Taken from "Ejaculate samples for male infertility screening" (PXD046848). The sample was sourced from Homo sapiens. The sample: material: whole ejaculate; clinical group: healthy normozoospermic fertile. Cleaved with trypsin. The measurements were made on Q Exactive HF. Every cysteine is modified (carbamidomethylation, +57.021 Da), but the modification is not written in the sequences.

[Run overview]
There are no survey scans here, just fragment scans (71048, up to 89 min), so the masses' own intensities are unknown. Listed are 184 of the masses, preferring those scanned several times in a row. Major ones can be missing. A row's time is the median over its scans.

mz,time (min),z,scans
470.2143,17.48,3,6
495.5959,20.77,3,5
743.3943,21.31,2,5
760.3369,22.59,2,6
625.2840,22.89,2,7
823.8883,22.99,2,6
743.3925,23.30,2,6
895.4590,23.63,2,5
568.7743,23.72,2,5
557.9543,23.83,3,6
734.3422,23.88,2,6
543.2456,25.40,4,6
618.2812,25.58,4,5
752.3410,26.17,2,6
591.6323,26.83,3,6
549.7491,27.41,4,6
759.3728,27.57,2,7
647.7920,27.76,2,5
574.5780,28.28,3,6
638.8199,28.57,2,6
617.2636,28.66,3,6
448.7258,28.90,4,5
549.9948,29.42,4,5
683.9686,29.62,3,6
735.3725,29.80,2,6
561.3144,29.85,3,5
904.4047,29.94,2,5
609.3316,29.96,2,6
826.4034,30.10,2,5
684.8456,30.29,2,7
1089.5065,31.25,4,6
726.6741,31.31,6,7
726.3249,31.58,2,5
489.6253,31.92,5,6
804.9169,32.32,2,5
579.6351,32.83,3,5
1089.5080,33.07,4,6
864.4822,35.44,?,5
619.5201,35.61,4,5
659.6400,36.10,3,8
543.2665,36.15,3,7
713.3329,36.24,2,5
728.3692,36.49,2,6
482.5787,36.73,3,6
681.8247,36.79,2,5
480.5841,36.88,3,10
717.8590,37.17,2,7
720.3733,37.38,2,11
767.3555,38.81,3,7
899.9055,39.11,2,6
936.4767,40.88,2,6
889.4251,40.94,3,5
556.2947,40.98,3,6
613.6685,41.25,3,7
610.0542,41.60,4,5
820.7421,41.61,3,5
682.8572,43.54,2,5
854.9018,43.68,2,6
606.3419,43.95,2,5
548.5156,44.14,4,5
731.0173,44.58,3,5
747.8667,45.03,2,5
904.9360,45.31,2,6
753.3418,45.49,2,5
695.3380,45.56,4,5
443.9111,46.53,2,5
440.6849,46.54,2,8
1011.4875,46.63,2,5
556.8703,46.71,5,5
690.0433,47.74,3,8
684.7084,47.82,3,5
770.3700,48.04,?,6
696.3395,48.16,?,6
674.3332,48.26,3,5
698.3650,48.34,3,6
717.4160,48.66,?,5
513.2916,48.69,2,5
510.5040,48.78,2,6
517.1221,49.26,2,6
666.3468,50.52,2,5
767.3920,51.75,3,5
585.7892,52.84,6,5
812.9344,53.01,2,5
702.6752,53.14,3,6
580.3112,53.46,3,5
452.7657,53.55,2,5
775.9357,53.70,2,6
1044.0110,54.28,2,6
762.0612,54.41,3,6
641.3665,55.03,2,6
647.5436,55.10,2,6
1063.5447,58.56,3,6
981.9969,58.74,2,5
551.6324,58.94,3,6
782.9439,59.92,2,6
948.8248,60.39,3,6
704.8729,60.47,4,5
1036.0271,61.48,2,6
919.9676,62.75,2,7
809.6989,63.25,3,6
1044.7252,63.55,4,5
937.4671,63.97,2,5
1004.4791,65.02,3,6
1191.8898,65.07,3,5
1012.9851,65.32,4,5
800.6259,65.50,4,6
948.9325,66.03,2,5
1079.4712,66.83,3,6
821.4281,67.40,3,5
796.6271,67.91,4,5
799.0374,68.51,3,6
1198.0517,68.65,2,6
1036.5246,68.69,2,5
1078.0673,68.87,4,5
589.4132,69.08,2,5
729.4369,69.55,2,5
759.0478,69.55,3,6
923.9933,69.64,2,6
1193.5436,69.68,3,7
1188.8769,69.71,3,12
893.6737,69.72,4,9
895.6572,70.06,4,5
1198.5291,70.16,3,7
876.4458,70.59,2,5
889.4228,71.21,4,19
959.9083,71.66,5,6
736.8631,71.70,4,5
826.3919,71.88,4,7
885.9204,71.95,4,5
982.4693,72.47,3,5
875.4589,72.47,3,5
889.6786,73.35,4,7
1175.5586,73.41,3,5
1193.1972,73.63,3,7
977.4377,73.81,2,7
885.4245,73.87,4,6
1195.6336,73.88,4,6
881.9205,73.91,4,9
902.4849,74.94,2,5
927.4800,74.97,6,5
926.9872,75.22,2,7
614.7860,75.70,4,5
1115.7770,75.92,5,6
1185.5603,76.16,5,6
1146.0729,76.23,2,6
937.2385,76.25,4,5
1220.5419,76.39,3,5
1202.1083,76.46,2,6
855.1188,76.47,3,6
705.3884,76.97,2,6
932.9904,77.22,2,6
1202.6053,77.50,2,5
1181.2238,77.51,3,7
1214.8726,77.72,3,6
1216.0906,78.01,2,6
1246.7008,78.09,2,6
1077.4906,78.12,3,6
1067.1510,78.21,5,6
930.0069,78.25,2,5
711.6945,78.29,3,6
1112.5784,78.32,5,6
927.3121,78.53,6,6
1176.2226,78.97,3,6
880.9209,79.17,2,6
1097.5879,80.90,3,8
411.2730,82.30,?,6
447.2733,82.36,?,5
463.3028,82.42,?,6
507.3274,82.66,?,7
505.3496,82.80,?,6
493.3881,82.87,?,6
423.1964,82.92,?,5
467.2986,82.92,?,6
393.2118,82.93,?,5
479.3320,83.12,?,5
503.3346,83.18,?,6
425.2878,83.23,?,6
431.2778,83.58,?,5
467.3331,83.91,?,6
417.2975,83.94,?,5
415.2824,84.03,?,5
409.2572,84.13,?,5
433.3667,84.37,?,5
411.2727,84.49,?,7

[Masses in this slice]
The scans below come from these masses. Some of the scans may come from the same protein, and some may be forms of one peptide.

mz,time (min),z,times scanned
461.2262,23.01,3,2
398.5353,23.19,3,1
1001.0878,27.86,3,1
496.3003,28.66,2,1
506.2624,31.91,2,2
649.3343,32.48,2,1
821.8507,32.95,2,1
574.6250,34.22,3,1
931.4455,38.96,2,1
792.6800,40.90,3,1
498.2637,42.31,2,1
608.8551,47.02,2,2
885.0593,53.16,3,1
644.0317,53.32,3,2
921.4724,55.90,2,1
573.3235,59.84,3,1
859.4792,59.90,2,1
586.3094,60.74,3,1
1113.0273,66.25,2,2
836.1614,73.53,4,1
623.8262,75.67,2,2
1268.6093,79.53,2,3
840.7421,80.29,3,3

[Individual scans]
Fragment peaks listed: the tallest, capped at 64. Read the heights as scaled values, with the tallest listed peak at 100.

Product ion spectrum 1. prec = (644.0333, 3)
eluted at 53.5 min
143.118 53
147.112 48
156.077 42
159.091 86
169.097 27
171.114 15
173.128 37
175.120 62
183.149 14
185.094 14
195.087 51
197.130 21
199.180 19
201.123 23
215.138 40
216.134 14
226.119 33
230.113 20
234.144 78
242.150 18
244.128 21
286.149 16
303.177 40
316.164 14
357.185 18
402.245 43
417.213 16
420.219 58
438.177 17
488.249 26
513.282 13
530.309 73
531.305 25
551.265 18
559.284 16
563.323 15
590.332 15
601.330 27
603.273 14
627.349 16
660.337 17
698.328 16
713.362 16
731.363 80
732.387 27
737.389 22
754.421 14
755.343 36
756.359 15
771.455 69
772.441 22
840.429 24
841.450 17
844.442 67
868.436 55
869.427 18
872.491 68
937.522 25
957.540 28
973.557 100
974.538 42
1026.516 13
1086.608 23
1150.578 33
Possible identities: {"KDPAFTALLTTQLQVQR": "99%"}
Protein: Cysteine-rich secretory protein 2 (CRISP2, P16562)
Interpreted peaks: {"y1 +R": 175.12, "y2 +Q": 303.18, "y3 +V": 402.25, "y4 +Q": 530.31, "y6 +QL": 771.46, "y7 +T": 872.49, "y8 +T": 973.56, "y9 +L": 1086.61, "y16+++": 601.33, "b2 +KD": 244.13, "b5 +PAF": 559.28, "b6 +T": 660.34, "b7 +A": 731.36, "b8 +L": 844.44, "b9 +L": 957.54, "y2-NH3": 286.15, "y4-NH3": 513.28, "y6-NH3": 754.42, "b2-H2O": 226.12, "b7-H2O": 713.36, "b7-H2O++": 357.19, "a2": 216.13, "internal PA": 169.10, "internal LT-H2O": 197.13, "internal LT": 215.14, "internal TQ": 230.11, "internal QL": 242.15, "internal PAF": 316.16, "internal PAFT": 417.21, "internal PAFTA": 488.25}

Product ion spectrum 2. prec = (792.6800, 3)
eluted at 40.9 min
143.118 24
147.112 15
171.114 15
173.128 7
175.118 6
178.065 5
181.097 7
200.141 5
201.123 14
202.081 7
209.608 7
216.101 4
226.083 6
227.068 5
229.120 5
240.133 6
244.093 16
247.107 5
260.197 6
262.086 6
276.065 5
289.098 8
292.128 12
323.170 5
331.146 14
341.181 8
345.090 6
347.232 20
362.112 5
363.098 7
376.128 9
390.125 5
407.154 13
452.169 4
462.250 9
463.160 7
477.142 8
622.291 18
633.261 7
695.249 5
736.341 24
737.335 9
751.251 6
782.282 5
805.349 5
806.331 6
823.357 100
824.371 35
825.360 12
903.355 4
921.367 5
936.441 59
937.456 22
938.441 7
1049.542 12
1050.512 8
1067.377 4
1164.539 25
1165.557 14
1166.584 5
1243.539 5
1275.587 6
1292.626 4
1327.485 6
Possible identities: {"GLCTNSCQYQDLLSNCDSLK": "99%"}
Protein: Cysteine-rich secretory protein 2 (CRISP2, P16562)
Interpreted peaks: {"y1 +K": 147.11, "y2 +L": 260.20, "y3 +S": 347.23, "y4 +D": 462.25, "y5 +C": 622.29, "y6 +N": 736.34, "y7 +S": 823.36, "y8 +L": 936.44, "y9 +L": 1049.54, "y10 +D": 1164.54, "y11 +Q": 1292.63, "b2 +GL": 171.11, "b3 +C": 331.15, "b6 +TNS": 633.26, "b8 +CQ": 921.37, "b11 +YQD": 1327.49, "y7-H2O": 805.35, "y7-NH3": 806.33, "y11-NH3": 1275.59, "b8-H2O": 903.36, "b9-NH3": 1067.38, "a2": 143.12, "internal LS-CO": 173.13, "internal LS": 201.12, "internal NS": 202.08, "internal TN": 216.10, "internal DL": 229.12, "internal QD": 244.09, "internal CT": 262.09, "internal CD": 276.07, "internal CQ": 289.10, "internal QY": 292.13, "internal CDS-H2O": 345.09, "internal NSC": 362.11, "internal CDS": 363.10, "internal CTN": 376.13, "internal YQD": 407.15, "internal CTNS": 463.16, "internal SNCD": 477.14}

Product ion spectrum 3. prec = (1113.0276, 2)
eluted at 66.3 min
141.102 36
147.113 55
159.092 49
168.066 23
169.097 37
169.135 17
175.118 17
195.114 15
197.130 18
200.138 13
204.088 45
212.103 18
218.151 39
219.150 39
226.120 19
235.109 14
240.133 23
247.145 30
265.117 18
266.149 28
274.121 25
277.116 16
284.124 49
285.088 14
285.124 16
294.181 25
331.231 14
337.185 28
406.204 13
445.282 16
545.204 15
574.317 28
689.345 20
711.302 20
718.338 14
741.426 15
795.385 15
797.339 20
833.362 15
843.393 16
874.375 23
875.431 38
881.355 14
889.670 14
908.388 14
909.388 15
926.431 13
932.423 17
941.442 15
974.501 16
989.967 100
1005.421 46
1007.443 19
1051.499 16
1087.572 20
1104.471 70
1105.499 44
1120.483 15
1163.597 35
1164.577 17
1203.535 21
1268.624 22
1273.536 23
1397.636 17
Possible identities: {"VFPPAANMEYMVWDENLAK": "99%"}
Protein: Peptidase inhibitor 15 (PI15, O43692)
Interpreted peaks: {"y1 +K": 147.11, "y2 +A": 218.15, "y3 +L": 331.23, "y4 +N": 445.28, "y5 +E": 574.32, "y6 +D": 689.35, "y7 +W": 875.43, "y8 +V": 974.50, "y11 +EYM": 1397.64, "y16++": 941.44, "y17++ +P": 989.97, "b2 +VF": 247.15, "y16-H2O++": 932.42, "a2": 219.15, "internal PAA": 240.13, "internal PPA": 266.15, "internal WDEN": 545.20, "imm(W)": 159.09}

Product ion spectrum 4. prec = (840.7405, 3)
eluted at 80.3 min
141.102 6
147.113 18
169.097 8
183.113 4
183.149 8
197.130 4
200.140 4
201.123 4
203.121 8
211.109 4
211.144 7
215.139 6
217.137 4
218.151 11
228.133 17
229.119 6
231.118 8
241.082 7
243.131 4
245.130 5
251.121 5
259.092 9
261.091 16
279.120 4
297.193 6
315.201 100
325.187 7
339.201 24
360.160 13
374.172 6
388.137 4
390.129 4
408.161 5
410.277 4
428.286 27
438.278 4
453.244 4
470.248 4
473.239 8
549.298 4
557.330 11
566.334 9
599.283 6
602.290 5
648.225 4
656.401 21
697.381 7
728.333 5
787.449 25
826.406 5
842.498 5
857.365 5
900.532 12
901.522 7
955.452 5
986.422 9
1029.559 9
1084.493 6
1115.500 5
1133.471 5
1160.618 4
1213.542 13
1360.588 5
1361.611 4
Possible identities: {"INPLQMEEEEFMEIMVEIPAK": "99%"}
Protein: Sperm protein associated with the nucleus on the X chromosome A (SPANXA1, Q9NS26) (or a close relative)
Interpreted peaks: {"y1 +K": 147.11, "y2 +A": 218.15, "y3 +P": 315.20, "y4 +I": 428.29, "y5 +E": 557.33, "y6 +V": 656.40, "y7 +M": 787.45, "y8 +I": 900.53, "y9 +E": 1029.56, "y10 +M": 1160.62, "b2 +IN": 228.13, "b3 +P": 325.19, "b4 +L": 438.28, "b5 +Q": 566.33, "b6 +M": 697.38, "b7 +E": 826.41, "b8 +E": 955.45, "b9 +E": 1084.49, "b10 +E": 1213.54, "b11 +F": 1360.59, "y2-NH3": 201.12, "y4-H2O": 410.28, "b2-NH3": 211.11, "b5-NH3": 549.30, "a2": 200.14, "a3": 297.19, "internal PA-CO": 141.10, "internal PA": 169.10, "internal PL-CO": 183.15, "internal MV-CO": 203.12, "internal PL": 211.14, "internal IM-CO": 217.14, "internal VE": 229.12, "internal MV": 231.12, "internal EE-H2O": 241.08, "internal IM": 245.13, "internal EE": 259.09, "internal ME": 261.09, "internal PLQ": 339.20, "internal MVE": 360.16, "internal MEI": 374.17, "internal EEE": 388.14, "internal EFM": 408.16, "internal NPLQ": 453.24, "internal PLQME": 599.28, "internal PLQMEE": 728.33}

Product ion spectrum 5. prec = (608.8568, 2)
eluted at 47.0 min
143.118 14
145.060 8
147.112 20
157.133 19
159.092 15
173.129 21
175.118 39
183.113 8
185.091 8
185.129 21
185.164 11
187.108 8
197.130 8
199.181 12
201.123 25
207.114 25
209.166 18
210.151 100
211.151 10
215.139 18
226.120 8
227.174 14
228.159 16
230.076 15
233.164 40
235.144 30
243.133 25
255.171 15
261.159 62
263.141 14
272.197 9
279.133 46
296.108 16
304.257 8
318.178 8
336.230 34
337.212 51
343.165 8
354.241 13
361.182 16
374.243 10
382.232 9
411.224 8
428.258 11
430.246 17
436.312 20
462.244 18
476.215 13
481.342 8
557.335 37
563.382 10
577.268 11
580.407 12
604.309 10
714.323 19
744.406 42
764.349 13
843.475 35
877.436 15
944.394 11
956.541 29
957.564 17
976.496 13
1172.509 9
Possible identities: {"IFLVSNLSPAR": "99%"}
Protein: Interferon-inducible GTPase 5 (IRGC, Q6NXR0)
Interpreted peaks: {"y1 +R": 175.12, "y4 +SPA": 430.25, "y7 +SNL": 744.41, "y8 +V": 843.48, "y9 +L": 956.54, "b2 +IF": 261.16, "b3 +L": 374.24, "a2": 233.16}

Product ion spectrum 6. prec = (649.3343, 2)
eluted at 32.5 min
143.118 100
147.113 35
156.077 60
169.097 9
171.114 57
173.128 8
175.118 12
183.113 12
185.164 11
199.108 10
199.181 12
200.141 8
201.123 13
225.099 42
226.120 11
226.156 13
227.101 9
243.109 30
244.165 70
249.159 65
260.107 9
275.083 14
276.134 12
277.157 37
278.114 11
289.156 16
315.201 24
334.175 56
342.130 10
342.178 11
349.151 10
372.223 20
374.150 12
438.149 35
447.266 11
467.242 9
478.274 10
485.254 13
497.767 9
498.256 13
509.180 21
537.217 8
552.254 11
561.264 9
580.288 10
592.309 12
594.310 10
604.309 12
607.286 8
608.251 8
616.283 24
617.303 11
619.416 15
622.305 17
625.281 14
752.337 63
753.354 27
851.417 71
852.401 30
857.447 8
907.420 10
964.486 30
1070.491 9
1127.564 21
Possible identities: {"AVYLVCNYAPK": "99%"}
Protein: Peptidase inhibitor 15 (PI15, O43692)
Interpreted peaks: {"y1 +K": 147.11, "y2 +P": 244.17, "y3 +A": 315.20, "y4 +Y": 478.27, "y5 +N": 592.31, "y6 +C": 752.34, "y7 +V": 851.42, "y8 +L": 964.49, "y9 +Y": 1127.56, "b2 +AV": 171.11, "b3 +Y": 334.18, "b4 +L": 447.27, "y2-H2O": 226.16, "a2": 143.12, "internal AP": 169.10, "internal YL-CO": 249.16, "internal VC": 260.11, "internal CN": 275.08, "internal YL": 277.16, "internal NY": 278.11, "internal NYA": 349.15, "internal VCN": 374.15, "internal CNYA": 509.18}

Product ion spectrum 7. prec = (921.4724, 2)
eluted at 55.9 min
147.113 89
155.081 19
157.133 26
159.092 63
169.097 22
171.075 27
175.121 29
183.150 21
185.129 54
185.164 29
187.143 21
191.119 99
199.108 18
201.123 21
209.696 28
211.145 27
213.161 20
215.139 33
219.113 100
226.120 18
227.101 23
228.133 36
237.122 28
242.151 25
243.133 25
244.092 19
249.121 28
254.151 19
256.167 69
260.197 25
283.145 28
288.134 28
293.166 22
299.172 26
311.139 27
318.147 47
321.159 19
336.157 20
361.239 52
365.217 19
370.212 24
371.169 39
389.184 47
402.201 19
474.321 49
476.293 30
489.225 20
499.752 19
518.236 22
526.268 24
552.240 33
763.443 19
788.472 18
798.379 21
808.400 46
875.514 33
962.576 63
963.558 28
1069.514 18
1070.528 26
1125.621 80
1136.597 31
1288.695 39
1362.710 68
Possible identities: {"AFSTFYYSSSNIITIK": "99%"}
Protein: CUB domain-containing protein (SPADH, A0A494C103)
Interpreted peaks: {"y1 +K": 147.11, "y2 +I": 260.20, "y3 +T": 361.24, "y4 +I": 474.32, "y7 +SNI": 788.47, "y8 +S": 875.51, "y10 +YS": 1125.62, "y11 +Y": 1288.70, "b2 +AF": 219.11, "b3-H2O": 288.13, "b4-H2O": 389.18, "a2": 191.12, "internal FST-H2O": 318.15, "internal FST": 336.16, "internal SSNI": 402.20}

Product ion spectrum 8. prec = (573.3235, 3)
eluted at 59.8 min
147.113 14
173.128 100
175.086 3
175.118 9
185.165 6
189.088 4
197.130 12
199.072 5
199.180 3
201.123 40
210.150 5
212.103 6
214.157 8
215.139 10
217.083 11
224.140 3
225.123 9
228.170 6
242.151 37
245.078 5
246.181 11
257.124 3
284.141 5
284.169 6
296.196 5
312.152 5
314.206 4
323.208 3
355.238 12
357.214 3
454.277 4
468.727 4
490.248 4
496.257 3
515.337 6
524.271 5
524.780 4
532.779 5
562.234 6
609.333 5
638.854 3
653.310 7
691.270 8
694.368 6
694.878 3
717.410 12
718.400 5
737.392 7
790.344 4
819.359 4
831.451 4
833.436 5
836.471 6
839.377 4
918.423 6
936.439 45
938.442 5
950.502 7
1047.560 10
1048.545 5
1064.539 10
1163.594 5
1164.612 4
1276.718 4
Possible identities: {"SILQLVKPWYDEVK": "99%"}
Protein: Peptidase inhibitor 15 (PI15, O43692)
Interpreted peaks: {"y1 +K": 147.11, "y2 +V": 246.18, "y4 +DE": 490.25, "y5 +Y": 653.31, "y6 +W": 839.38, "y7 +P": 936.44, "y7++": 468.73, "y8 +K": 1064.54, "y8++": 532.78, "y9 +V": 1163.59, "y10 +L": 1276.72, "y10++": 638.85, "b2 +SI": 201.12, "b3 +L": 314.21, "y2-H2O": 228.17, "y3-H2O": 357.21, "y7-H2O": 918.42, "y11-NH3++": 694.37, "b3-H2O": 296.20, "a2": 173.13, "internal DE-CO": 217.08, "internal LQ": 242.15, "internal DE": 245.08, "internal PW": 284.14, "internal PWYDE": 691.27, "internal PWYDEV": 790.34}

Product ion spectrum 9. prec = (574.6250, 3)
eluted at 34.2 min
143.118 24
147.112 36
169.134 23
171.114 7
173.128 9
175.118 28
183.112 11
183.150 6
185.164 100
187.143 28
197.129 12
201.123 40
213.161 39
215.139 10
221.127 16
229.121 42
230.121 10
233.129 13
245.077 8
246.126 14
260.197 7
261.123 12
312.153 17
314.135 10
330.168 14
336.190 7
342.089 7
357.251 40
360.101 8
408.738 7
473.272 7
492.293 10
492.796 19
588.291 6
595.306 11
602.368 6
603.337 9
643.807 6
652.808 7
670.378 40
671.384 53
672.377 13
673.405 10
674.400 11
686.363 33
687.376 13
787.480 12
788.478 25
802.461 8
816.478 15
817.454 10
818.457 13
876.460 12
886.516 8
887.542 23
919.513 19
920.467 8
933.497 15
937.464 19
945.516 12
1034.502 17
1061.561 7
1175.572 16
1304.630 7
Possible identities: no confident match

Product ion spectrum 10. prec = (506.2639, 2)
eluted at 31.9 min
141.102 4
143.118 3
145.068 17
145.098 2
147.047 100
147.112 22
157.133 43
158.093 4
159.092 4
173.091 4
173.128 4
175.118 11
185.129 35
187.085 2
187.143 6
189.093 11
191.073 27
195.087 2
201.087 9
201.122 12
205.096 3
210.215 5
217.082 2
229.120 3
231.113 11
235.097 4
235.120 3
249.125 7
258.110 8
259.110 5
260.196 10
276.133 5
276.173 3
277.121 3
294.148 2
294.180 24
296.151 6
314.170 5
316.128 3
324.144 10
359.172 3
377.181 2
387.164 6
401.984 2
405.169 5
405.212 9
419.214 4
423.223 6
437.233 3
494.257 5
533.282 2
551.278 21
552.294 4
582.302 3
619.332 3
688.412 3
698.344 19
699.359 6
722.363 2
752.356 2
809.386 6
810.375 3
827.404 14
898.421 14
Possible identities: {"LAEFGAEFK": "99%"}
Protein: Bis(monoacylglycero)phosphate synthase CLN5 (CLN5, O75503)
Interpreted peaks: {"y1 +K": 147.11, "y2 +F": 294.18, "y3 +E": 423.22, "y4 +A": 494.26, "y5 +G": 551.28, "y6 +F": 698.34, "y7 +E": 827.40, "y8 +A": 898.42, "b2 +LA": 185.13, "b3 +E": 314.17, "y3-H2O": 405.21, "y5-H2O": 533.28, "y7-H2O": 809.39, "y7-NH3": 810.38, "a2": 157.13, "internal GAE": 258.11, "internal FGA": 276.13}

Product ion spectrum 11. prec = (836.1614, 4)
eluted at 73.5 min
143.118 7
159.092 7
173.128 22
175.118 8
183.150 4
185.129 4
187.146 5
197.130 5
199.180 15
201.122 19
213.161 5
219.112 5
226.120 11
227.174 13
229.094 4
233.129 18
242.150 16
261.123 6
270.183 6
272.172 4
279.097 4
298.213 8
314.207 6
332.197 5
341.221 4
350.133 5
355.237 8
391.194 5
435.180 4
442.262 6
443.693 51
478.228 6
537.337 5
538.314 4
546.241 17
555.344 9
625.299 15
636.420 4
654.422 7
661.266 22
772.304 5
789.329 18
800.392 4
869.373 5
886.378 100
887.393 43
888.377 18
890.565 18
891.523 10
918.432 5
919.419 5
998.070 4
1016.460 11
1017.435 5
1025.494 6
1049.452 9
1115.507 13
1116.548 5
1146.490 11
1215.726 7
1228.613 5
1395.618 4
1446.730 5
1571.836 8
Possible identities: {"SILQLVKPWYDEVKDYAFPYPQDCNPR": "99%"}
Protein: Peptidase inhibitor 15 (PI15, O43692)
Interpreted peaks: {"y1 +R": 175.12, "y2 +P": 272.17, "y4 +CN": 546.24, "y5 +D": 661.27, "y6 +Q": 789.33, "y7 +P": 886.38, "y7++": 443.69, "y8 +Y": 1049.45, "y9 +P": 1146.49, "b2 +SI": 201.12, "b3 +L": 314.21, "b4 +Q": 442.26, "b5 +L": 555.34, "b6 +V": 654.42, "b13": 1571.84, "b20++": 1228.61, "y6-NH3": 772.30, "y7-NH3++": 435.18, "b5-H2O": 537.34, "b5-NH3": 538.31, "a2": 173.13, "internal IL-CO": 199.18, "internal AF": 219.11, "internal PQ": 226.12, "internal IL": 227.17, "internal PY-CO": 233.13, "internal LQ": 242.15, "internal PY": 261.12, "internal YD": 279.10, "internal DYA": 350.13, "internal KDYA": 478.23, "imm(W)": 159.09}

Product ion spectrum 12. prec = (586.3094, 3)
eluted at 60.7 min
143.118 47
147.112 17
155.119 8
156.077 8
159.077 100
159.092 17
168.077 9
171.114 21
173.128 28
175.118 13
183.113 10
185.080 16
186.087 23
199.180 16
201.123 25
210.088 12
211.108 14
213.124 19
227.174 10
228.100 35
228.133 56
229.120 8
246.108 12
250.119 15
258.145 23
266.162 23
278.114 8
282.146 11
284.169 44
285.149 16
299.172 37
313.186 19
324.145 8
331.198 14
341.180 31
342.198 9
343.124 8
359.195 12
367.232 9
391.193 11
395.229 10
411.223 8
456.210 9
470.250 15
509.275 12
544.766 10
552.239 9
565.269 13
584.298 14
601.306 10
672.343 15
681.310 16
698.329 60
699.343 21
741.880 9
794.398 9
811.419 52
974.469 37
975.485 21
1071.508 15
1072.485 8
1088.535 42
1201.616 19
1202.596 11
Possible identities: {"SAVQGLLNYINNWHK": "99%"}
Protein: Izumo sperm-egg fusion protein 4 (IZUMO4, Q1ZYL8)
Interpreted peaks: {"y1 +K": 147.11, "y2 +H": 284.17, "y3 +W": 470.25, "y4 +N": 584.30, "y5 +N": 698.33, "y6 +I": 811.42, "y7 +Y": 974.47, "y8 +N": 1088.54, "y8++": 544.77, "y9 +L": 1201.62, "y9++": 601.31, "b2 +SA": 159.08, "b3 +V": 258.15, "y2-H2O": 266.16, "y5-NH3": 681.31, "y6-NH3": 794.40, "y8-NH3": 1071.51, "y12-NH3++": 741.88, "internal AV-CO": 143.12, "internal AV": 171.11, "internal QG": 186.09, "internal LL-CO": 199.18, "internal LL": 227.17, "internal VQ": 228.13, "internal NY-CO": 250.12, "internal NY": 278.11, "internal AVQ": 299.17, "internal WH": 324.15, "imm(W)": 159.09}

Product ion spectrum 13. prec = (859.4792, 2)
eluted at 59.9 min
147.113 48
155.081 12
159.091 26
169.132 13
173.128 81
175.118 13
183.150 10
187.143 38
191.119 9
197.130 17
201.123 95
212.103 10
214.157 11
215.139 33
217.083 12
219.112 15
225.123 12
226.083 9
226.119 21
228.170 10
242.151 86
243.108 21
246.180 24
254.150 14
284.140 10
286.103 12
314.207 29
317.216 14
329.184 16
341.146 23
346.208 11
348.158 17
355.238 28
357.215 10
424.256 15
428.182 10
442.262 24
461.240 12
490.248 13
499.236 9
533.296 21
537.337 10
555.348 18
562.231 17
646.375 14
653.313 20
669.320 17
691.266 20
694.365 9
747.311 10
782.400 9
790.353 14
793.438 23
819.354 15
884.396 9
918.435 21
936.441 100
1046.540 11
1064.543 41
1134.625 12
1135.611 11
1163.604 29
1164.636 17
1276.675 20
The same neutral mass as scan 8, at another charge and at about the same time. The peaks in common include scan 8's b3, y1, y2, y4, y5, y7, y8 and y9.
Possible identities: {"SILQLVKPWYDEVK": "99%"}
Protein: Peptidase inhibitor 15 (PI15, O43692)
Interpreted peaks: {"y1 +K": 147.11, "y2 +V": 246.18, "y4 +DE": 490.25, "y5 +Y": 653.31, "y7 +PW": 936.44, "y8 +K": 1064.54, "y9 +V": 1163.60, "y10 +L": 1276.68, "b2 +SI": 201.12, "b3 +L": 314.21, "b4 +Q": 442.26, "b5 +L": 555.35, "y2-H2O": 228.17, "y3-H2O": 357.22, "y7-H2O": 918.44, "y8-H2O": 1046.54, "y11-NH3++": 694.37, "b4-H2O": 424.26, "b5-H2O": 537.34, "a2": 173.13, "internal LQ": 242.15, "internal PW": 284.14, "internal PWYD": 562.23, "internal PWYDE": 691.27, "imm(W)": 159.09}
Probable second peptide in the scan: TLNQPDSQLQLTTGNGLFLSEGLK/3 at m/z 858.79, with b2 215.14, y3 317.22, y6 646.38, b6 669.32, y7 793.44

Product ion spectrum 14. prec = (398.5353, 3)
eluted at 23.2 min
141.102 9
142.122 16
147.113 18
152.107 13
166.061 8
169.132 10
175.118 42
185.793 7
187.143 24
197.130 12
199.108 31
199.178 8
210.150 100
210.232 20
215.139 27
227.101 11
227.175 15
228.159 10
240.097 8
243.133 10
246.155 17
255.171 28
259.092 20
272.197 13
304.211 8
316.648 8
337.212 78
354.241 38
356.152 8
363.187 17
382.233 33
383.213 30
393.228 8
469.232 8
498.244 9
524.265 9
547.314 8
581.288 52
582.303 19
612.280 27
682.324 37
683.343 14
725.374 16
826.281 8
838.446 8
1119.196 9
Possible identities: {"PEELLNDHAR": "99%"}
Protein: Sperm protein associated with the nucleus on the X chromosome A (SPANXA1, Q9NS26) (or a close relative)
Interpreted peaks: {"y1 +R": 175.12, "y2 +A": 246.16, "y3 +H": 383.21, "y4 +D": 498.24, "y5 +N": 612.28, "y6 +L": 725.37, "y6++": 363.19, "y7 +L": 838.45, "b2 +PE": 227.10, "b3 +E": 356.15, "b4 +L": 469.23, "b5 +L": 582.30, "a2": 199.11}

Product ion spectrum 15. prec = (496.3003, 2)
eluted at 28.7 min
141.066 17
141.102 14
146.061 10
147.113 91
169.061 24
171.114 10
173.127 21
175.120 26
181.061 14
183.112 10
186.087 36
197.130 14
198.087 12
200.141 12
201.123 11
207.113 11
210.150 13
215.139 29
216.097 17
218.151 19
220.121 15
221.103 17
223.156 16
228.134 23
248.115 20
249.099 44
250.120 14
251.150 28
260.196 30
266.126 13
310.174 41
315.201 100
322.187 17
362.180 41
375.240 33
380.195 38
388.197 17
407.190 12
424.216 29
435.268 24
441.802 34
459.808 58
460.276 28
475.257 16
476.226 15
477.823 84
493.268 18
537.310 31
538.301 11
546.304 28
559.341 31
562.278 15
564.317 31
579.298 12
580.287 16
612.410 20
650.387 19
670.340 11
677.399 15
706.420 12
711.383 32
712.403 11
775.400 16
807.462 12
Possible identities: {"ELHLAIPAK": "99%"}
Protein: Izumo sperm-egg fusion protein 4 (IZUMO4, Q1ZYL8)
Interpreted peaks: {"y1 +K": 147.11, "y2 +A": 218.15, "y3 +P": 315.20, "y6 +LAI": 612.41, "y7++ +H": 375.24, "b3 +ELH": 380.20, "b5 +LA": 564.32, "b6 +I": 677.40, "y2-H2O": 200.14, "y2-NH3": 201.12, "b3-H2O": 362.18, "b5-H2O": 546.30, "a2": 215.14, "internal HLA": 322.19}

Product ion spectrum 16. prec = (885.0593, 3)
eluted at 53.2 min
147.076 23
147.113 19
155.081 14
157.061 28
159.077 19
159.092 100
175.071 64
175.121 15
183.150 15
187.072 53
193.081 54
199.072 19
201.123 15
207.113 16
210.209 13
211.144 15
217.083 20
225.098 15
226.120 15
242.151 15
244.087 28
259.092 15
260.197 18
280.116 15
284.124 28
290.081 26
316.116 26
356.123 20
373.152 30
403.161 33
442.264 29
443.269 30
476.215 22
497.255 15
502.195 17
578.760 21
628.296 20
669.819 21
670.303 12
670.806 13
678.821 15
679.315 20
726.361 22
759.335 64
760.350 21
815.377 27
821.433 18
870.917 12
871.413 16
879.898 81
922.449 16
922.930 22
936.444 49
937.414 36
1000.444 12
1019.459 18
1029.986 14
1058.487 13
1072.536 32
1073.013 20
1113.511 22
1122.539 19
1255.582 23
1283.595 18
Possible identities: {"KSEMPADPYHVTICEIWGEESSS isolated at M+1": "99%"}
Protein: Protein FAM209A (FAM209A, Q5JX71)
Interpreted peaks: {"y2 +SS": 193.08, "y3 +S": 280.12, "b4": 476.22, "b7 +PAD": 759.34, "b9 +PY": 1019.46, "b10++ +H": 578.76, "b11 +V": 1255.58, "b11++": 628.30, "b12++ +T": 678.82, "b14++ +IC": 815.38, "b15++ +E": 879.90, "b16++ +I": 936.44, "y2-H2O": 175.07, "b12-H2O++": 669.82, "b12-NH3++": 670.30, "b13-H2O++": 726.36, "b19-H2O++": 1113.51, "internal AD-CO": 159.08, "internal AD": 187.07, "internal SE-H2O": 199.07, "internal VT": 201.12, "internal SE": 217.08, "internal EE": 259.09, "internal PAD": 284.12, "internal CE": 290.08, "internal GEE": 316.12, "internal WGE": 373.15, "internal PYHV": 497.26, "internal WGEE": 502.20, "imm(W)": 159.09, "b12-NH3++ isotope": 670.81}

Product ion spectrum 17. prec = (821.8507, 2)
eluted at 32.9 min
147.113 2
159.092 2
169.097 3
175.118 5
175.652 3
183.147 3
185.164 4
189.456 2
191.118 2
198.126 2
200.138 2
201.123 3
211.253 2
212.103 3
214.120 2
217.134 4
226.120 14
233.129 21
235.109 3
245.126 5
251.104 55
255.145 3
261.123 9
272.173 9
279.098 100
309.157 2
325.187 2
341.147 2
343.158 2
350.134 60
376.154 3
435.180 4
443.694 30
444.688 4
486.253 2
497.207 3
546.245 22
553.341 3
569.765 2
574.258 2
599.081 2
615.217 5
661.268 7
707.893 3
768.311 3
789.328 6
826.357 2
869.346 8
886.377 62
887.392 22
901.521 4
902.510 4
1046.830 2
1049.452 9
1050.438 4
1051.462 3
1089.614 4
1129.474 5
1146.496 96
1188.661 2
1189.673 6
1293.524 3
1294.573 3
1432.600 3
Compared with scan 11, the neutral mass is about 1698.93 Da lighter. Shared peaks include scan 11's y2, y4, y5, y6, y7, y7++, y8 and y9.
Possible identities: {"DYAFPYPQDCNPR": "99%"}
Protein: Peptidase inhibitor 15 (PI15, O43692)
Interpreted peaks: {"y1 +R": 175.12, "y2 +P": 272.17, "y4 +CN": 546.25, "y5 +D": 661.27, "y6 +Q": 789.33, "y7 +P": 886.38, "y7++": 443.69, "y8 +Y": 1049.45, "y9 +P": 1146.50, "b2 +DY": 279.10, "b3 +A": 350.13, "b4 +F": 497.21, "y2-NH3": 255.15, "y7-NH3": 869.35, "y7-NH3++": 435.18, "y9-NH3": 1129.47, "a2": 251.10, "internal NP": 212.10, "internal FP-CO": 217.13, "internal PQ": 226.12, "internal PY-CO": 233.13, "internal YA": 235.11, "internal FP": 245.13, "internal PY": 261.12, "internal PQD": 341.15, "internal PQDCN": 615.22}

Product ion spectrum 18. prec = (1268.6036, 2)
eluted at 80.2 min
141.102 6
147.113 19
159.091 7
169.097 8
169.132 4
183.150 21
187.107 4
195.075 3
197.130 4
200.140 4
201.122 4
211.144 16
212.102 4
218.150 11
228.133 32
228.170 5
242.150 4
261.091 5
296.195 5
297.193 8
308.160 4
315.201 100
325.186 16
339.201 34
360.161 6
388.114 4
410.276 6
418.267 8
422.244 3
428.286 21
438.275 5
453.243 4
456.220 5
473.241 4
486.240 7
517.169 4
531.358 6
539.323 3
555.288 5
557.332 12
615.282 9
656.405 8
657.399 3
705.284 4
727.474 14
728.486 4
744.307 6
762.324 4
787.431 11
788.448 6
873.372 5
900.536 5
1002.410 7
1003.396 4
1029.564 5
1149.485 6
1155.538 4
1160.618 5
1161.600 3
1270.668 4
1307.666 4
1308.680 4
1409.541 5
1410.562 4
Against scan 4, the neutral mass is about 15.99 Da heavier. Recurring here: that scan's y2, y3, y4, y5, y6, y8, y9 and y10.
Possible identities: {"INPLQM(+15.99)EEEEFMEIMVEIPAK": "98%"}
Protein: Sperm protein associated with the nucleus on the X chromosome A (SPANXA1, Q9NS26) (or a close relative)
Interpreted peaks: {"y1 +K": 147.11, "y2 +A": 218.15, "y3 +P": 315.20, "y4 +I": 428.29, "y5 +E": 557.33, "y6 +V": 656.41, "y7 +M": 787.43, "y8 +I": 900.54, "y9 +E": 1029.56, "y10 +M": 1160.62, "y11 +F": 1307.67, "b2 +IN": 228.13, "b3 +P": 325.19, "b4 +L": 438.28, "y2-NH3": 201.12, "y4-H2O": 410.28, "y5-H2O": 539.32, "b3-NH3": 308.16, "a2": 200.14, "a3": 297.19, "internal PA-CO": 141.10, "internal PA": 169.10, "internal PL-CO": 183.15, "internal PL": 211.14, "internal NP": 212.10, "internal LQ": 242.15, "internal ME": 261.09, "internal PLQ": 339.20, "internal MVE": 360.16, "internal NPLQ": 453.24, "internal EIMV": 473.24, "internal PLQM(+15.99)": 486.24, "internal PLQM(+15.99)E": 615.28, "y11 isotope": 1308.68}

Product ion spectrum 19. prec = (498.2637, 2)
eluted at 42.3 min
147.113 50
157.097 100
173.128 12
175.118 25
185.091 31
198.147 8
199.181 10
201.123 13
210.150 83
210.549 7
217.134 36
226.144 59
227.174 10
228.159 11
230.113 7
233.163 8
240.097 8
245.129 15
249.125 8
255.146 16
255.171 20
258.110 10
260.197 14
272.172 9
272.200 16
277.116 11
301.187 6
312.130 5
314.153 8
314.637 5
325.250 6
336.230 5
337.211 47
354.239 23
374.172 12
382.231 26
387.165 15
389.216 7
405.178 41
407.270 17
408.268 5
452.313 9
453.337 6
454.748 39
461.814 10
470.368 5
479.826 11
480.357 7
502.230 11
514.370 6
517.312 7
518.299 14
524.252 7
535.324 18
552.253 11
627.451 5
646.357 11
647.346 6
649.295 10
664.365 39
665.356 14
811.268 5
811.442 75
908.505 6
Possible identities: {"SPFEQFLK": "99%"}
Protein: Protein FAM3D (FAM3D, Q96BQ1)
Interpreted peaks: {"y1 +K": 147.11, "y2 +L": 260.20, "y3 +F": 407.27, "y4 +Q": 535.32, "y5 +E": 664.37, "y6 +F": 811.44, "y7 +P": 908.51, "y7++": 454.75, "b2 +SP": 185.09, "y4-H2O": 517.31, "y4-NH3": 518.30, "y5-H2O": 646.36, "y5-NH3": 647.35, "b3-H2O": 314.15, "a2": 157.10, "internal PFE": 374.17, "internal FEQ-H2O": 387.17, "internal QFL": 389.22, "internal FEQ": 405.18, "internal PFEQ": 502.23, "internal PFEQF": 649.30}

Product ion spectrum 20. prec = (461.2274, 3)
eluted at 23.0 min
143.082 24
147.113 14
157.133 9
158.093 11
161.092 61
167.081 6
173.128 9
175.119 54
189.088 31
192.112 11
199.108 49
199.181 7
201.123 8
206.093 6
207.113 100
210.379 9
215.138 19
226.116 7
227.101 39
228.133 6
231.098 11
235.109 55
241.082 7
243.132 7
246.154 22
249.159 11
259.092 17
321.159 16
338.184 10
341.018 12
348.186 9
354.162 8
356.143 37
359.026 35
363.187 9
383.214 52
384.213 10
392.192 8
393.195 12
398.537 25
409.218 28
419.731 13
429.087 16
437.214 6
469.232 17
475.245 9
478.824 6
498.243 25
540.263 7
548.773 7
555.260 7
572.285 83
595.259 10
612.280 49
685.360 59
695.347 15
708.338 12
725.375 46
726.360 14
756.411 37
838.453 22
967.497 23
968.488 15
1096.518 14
Relative to scan 14, the neutral mass is about 188.08 Da heavier. Shared peaks include that scan's y1, y2, y3, y4, y5, y6, y6++ and y7.
Possible identities: {"TSPEELLNDHAR": "99%"}
Protein: Sperm protein associated with the nucleus on the X chromosome A (SPANXA1, Q9NS26) (or a close relative)
Interpreted peaks: {"y1 +R": 175.12, "y2 +A": 246.15, "y3 +H": 383.21, "y3++": 192.11, "y4 +D": 498.24, "y5 +N": 612.28, "y6 +L": 725.38, "y6++": 363.19, "y7 +L": 838.45, "y7++": 419.73, "y8 +E": 967.50, "y9++ +E": 548.77, "y10+++ +P": 398.54, "b2 +TS": 189.09, "y1-NH3": 158.09, "y5-NH3": 595.26, "y6-NH3": 708.34, "y8-H2O++": 475.25, "y9-NH3++": 540.26, "a2": 161.09, "internal PEE": 356.14, "internal PEEL": 469.23}

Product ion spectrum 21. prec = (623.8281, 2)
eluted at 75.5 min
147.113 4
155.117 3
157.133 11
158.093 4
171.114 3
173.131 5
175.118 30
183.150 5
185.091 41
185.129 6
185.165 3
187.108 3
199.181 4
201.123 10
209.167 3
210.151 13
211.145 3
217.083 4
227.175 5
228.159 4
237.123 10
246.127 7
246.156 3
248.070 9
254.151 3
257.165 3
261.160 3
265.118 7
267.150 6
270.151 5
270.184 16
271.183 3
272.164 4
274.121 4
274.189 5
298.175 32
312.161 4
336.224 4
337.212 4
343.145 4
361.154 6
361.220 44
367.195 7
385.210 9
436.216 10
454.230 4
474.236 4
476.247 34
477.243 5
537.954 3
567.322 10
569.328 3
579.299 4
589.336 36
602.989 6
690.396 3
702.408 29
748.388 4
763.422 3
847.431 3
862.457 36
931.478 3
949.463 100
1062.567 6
Possible identities: {"(+42.01)-AALSCLLDSVR": "99%"}
Protein: Outer dense fiber protein 1 (ODF1, Q14990)
Interpreted peaks: {"y1 +R": 175.12, "y2 +V": 274.19, "y3 +S": 361.22, "y4 +D": 476.25, "y5 +L": 589.34, "y6 +L": 702.41, "y7 +C": 862.46, "y8 +S": 949.46, "y9 +L": 1062.57, "b2 +(+42.01)-AA": 185.09, "b3 +L": 298.18, "b4 +S": 385.21, "y1-NH3": 158.09, "y2-NH3": 257.17, "y8-H2O": 931.48, "b4-H2O": 367.20, "a3": 270.18, "internal AL-CO": 157.13, "internal AL": 185.13, "internal SV": 187.11, "internal LL-CO": 199.18, "internal LS": 201.12, "internal LL": 227.18, "internal CL-CO": 246.13, "internal SC": 248.07, "internal CL": 274.12, "internal LSC-H2O": 343.15, "internal LSC": 361.15, "internal LSCL": 474.24}

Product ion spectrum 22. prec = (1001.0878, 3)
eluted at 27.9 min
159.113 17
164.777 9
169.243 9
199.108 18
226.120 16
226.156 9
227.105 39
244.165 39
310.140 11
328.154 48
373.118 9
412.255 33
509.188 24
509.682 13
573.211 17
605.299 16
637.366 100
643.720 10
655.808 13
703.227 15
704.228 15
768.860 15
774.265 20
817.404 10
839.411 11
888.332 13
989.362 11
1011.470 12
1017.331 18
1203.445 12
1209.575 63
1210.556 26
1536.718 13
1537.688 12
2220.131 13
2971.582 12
Possible identities: {"SVPCDSNEANEMMPETPTGDSDPQPAPK": "90%"}
Protein: Sperm protein associated with the nucleus on the X chromosome A (SPANXA1, Q9NS26)
Interpreted peaks: {"y2 +PK": 244.17, "y4 +PA": 412.26, "y6 +PQ": 637.37, "y10": 1011.47, "y12 +PT": 1209.58, "y12++": 605.30, "y13++ +T": 655.81, "y15 +PE": 1536.72, "y15++": 768.86, "b11": 1203.45, "y2-H2O": 226.16, "a2": 159.11, "internal TP": 199.11, "internal PQ": 226.12, "internal PE": 227.11, "internal PCD": 373.12, "internal PTGDSD": 573.21}

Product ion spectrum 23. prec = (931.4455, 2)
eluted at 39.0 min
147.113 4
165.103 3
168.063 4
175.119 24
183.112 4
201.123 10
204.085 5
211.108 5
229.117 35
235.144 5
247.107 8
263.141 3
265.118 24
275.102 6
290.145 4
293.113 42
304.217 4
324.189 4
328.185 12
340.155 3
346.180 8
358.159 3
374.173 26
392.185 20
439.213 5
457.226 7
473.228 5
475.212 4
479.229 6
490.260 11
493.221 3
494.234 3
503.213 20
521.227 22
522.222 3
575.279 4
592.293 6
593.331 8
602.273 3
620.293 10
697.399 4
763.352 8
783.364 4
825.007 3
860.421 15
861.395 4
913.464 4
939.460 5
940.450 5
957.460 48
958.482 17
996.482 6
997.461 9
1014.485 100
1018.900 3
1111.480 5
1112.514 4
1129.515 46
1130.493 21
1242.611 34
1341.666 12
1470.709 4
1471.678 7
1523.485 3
Possible identities: {"EYVEVLDGPPGSESLDR": "99%"}
Protein: CUB domain-containing protein (SPADH, A0A494C103)
Interpreted peaks: {"y1 +R": 175.12, "y2 +D": 290.15, "y4 +SL": 490.26, "y7 +GSE": 763.35, "y8 +P": 860.42, "y9 +P": 957.46, "y9++": 479.23, "y10 +G": 1014.49, "y11 +D": 1129.52, "y12 +L": 1242.61, "y13 +V": 1341.67, "y14 +E": 1470.71, "b2 +EY": 293.11, "b3 +V": 392.19, "b4 +E": 521.23, "b5 +V": 620.29, "y4-NH3": 473.23, "y9-H2O": 939.46, "y9-NH3": 940.45, "y10-H2O": 996.48, "y10-NH3": 997.46, "y11-H2O": 1111.48, "b2-H2O": 275.10, "b3-H2O": 374.17, "b4-H2O": 503.21, "b5-H2O": 602.27, "a2": 265.12, "internal SL-H2O": 183.11, "internal SL": 201.12, "internal VE-H2O": 211.11, "internal VE": 229.12, "internal YV-CO": 235.14, "internal YV": 263.14, "internal VEV": 328.19, "internal EVLD": 457.23}

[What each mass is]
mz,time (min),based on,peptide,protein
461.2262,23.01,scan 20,TSPEELLNDHAR,SPANXA1 (or a close relative)
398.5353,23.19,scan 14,PEELLNDHAR,SPANXA1 (or a close relative)
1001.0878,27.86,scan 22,SVPCDSNEANEMMPETPTGDSDPQPAPK,SPANXA1
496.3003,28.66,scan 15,ELHLAIPAK,IZUMO4
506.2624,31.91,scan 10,LAEFGAEFK,CLN5
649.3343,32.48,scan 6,AVYLVCNYAPK,PI15
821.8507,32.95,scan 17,DYAFPYPQDCNPR,PI15
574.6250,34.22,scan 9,unlabelled,-
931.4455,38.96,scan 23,EYVEVLDGPPGSESLDR,SPADH
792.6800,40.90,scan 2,GLCTNSCQYQDLLSNCDSLK,CRISP2
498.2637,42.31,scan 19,SPFEQFLK,FAM3D
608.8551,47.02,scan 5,IFLVSNLSPAR,IRGC
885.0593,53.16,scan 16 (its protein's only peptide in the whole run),KSEMPADPYHVTICEIWGEESSS isolated at M+1,FAM209A (rests on one peptide)
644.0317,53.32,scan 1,KDPAFTALLTTQLQVQR,CRISP2
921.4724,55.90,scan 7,AFSTFYYSSSNIITIK,SPADH
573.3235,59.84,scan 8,SILQLVKPWYDEVK,PI15
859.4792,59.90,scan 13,SILQLVKPWYDEVK,PI15
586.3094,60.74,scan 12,SAVQGLLNYINNWHK,IZUMO4
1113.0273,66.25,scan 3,VFPPAANMEYMVWDENLAK,PI15
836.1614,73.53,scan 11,SILQLVKPWYDEVKDYAFPYPQDCNPR,PI15
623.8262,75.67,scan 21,(+42.01)-AALSCLLDSVR,ODF1
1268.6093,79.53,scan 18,INPLQM(+15.99)EEEEFMEIMVEIPAK,SPANXA1 (or a close relative)
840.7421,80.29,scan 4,INPLQMEEEEFMEIMVEIPAK,SPANXA1 (or a close relative)

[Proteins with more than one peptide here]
- Scans 1 and 2: 2 peptides of Cysteine-rich secretory protein 2 (CRISP2, P16562). These scans cover residues 22-38 and 199-218 of its 243 residues.
- Scans 3, 6, 8, 11, 13 and 17: 5 peptides of Peptidase inhibitor 15 (PI15, O43692). These scans cover residues 81-99, 134-160 and 204-214 of its 258 residues.
- Scans 4, 14, 18, 20 and 22: 4 peptides of Sperm protein associated with the nucleus on the X chromosome A (SPANXA1, Q9NS26). These scans cover residues 13-40, 62-73 and 77-97 of its 97 residues. 3 of the peptides could also come from a close relative.
- Scans 7 and 23: 2 peptides of CUB domain-containing protein (SPADH, A0A494C103). These scans cover residues 78-94 and 98-113 of its 137 residues.
- Scans 12 and 15: 2 peptides of Izumo sperm-egg fusion protein 4 (IZUMO4, Q1ZYL8). These scans cover residues 63-71 and 165-179 of its 232 residues.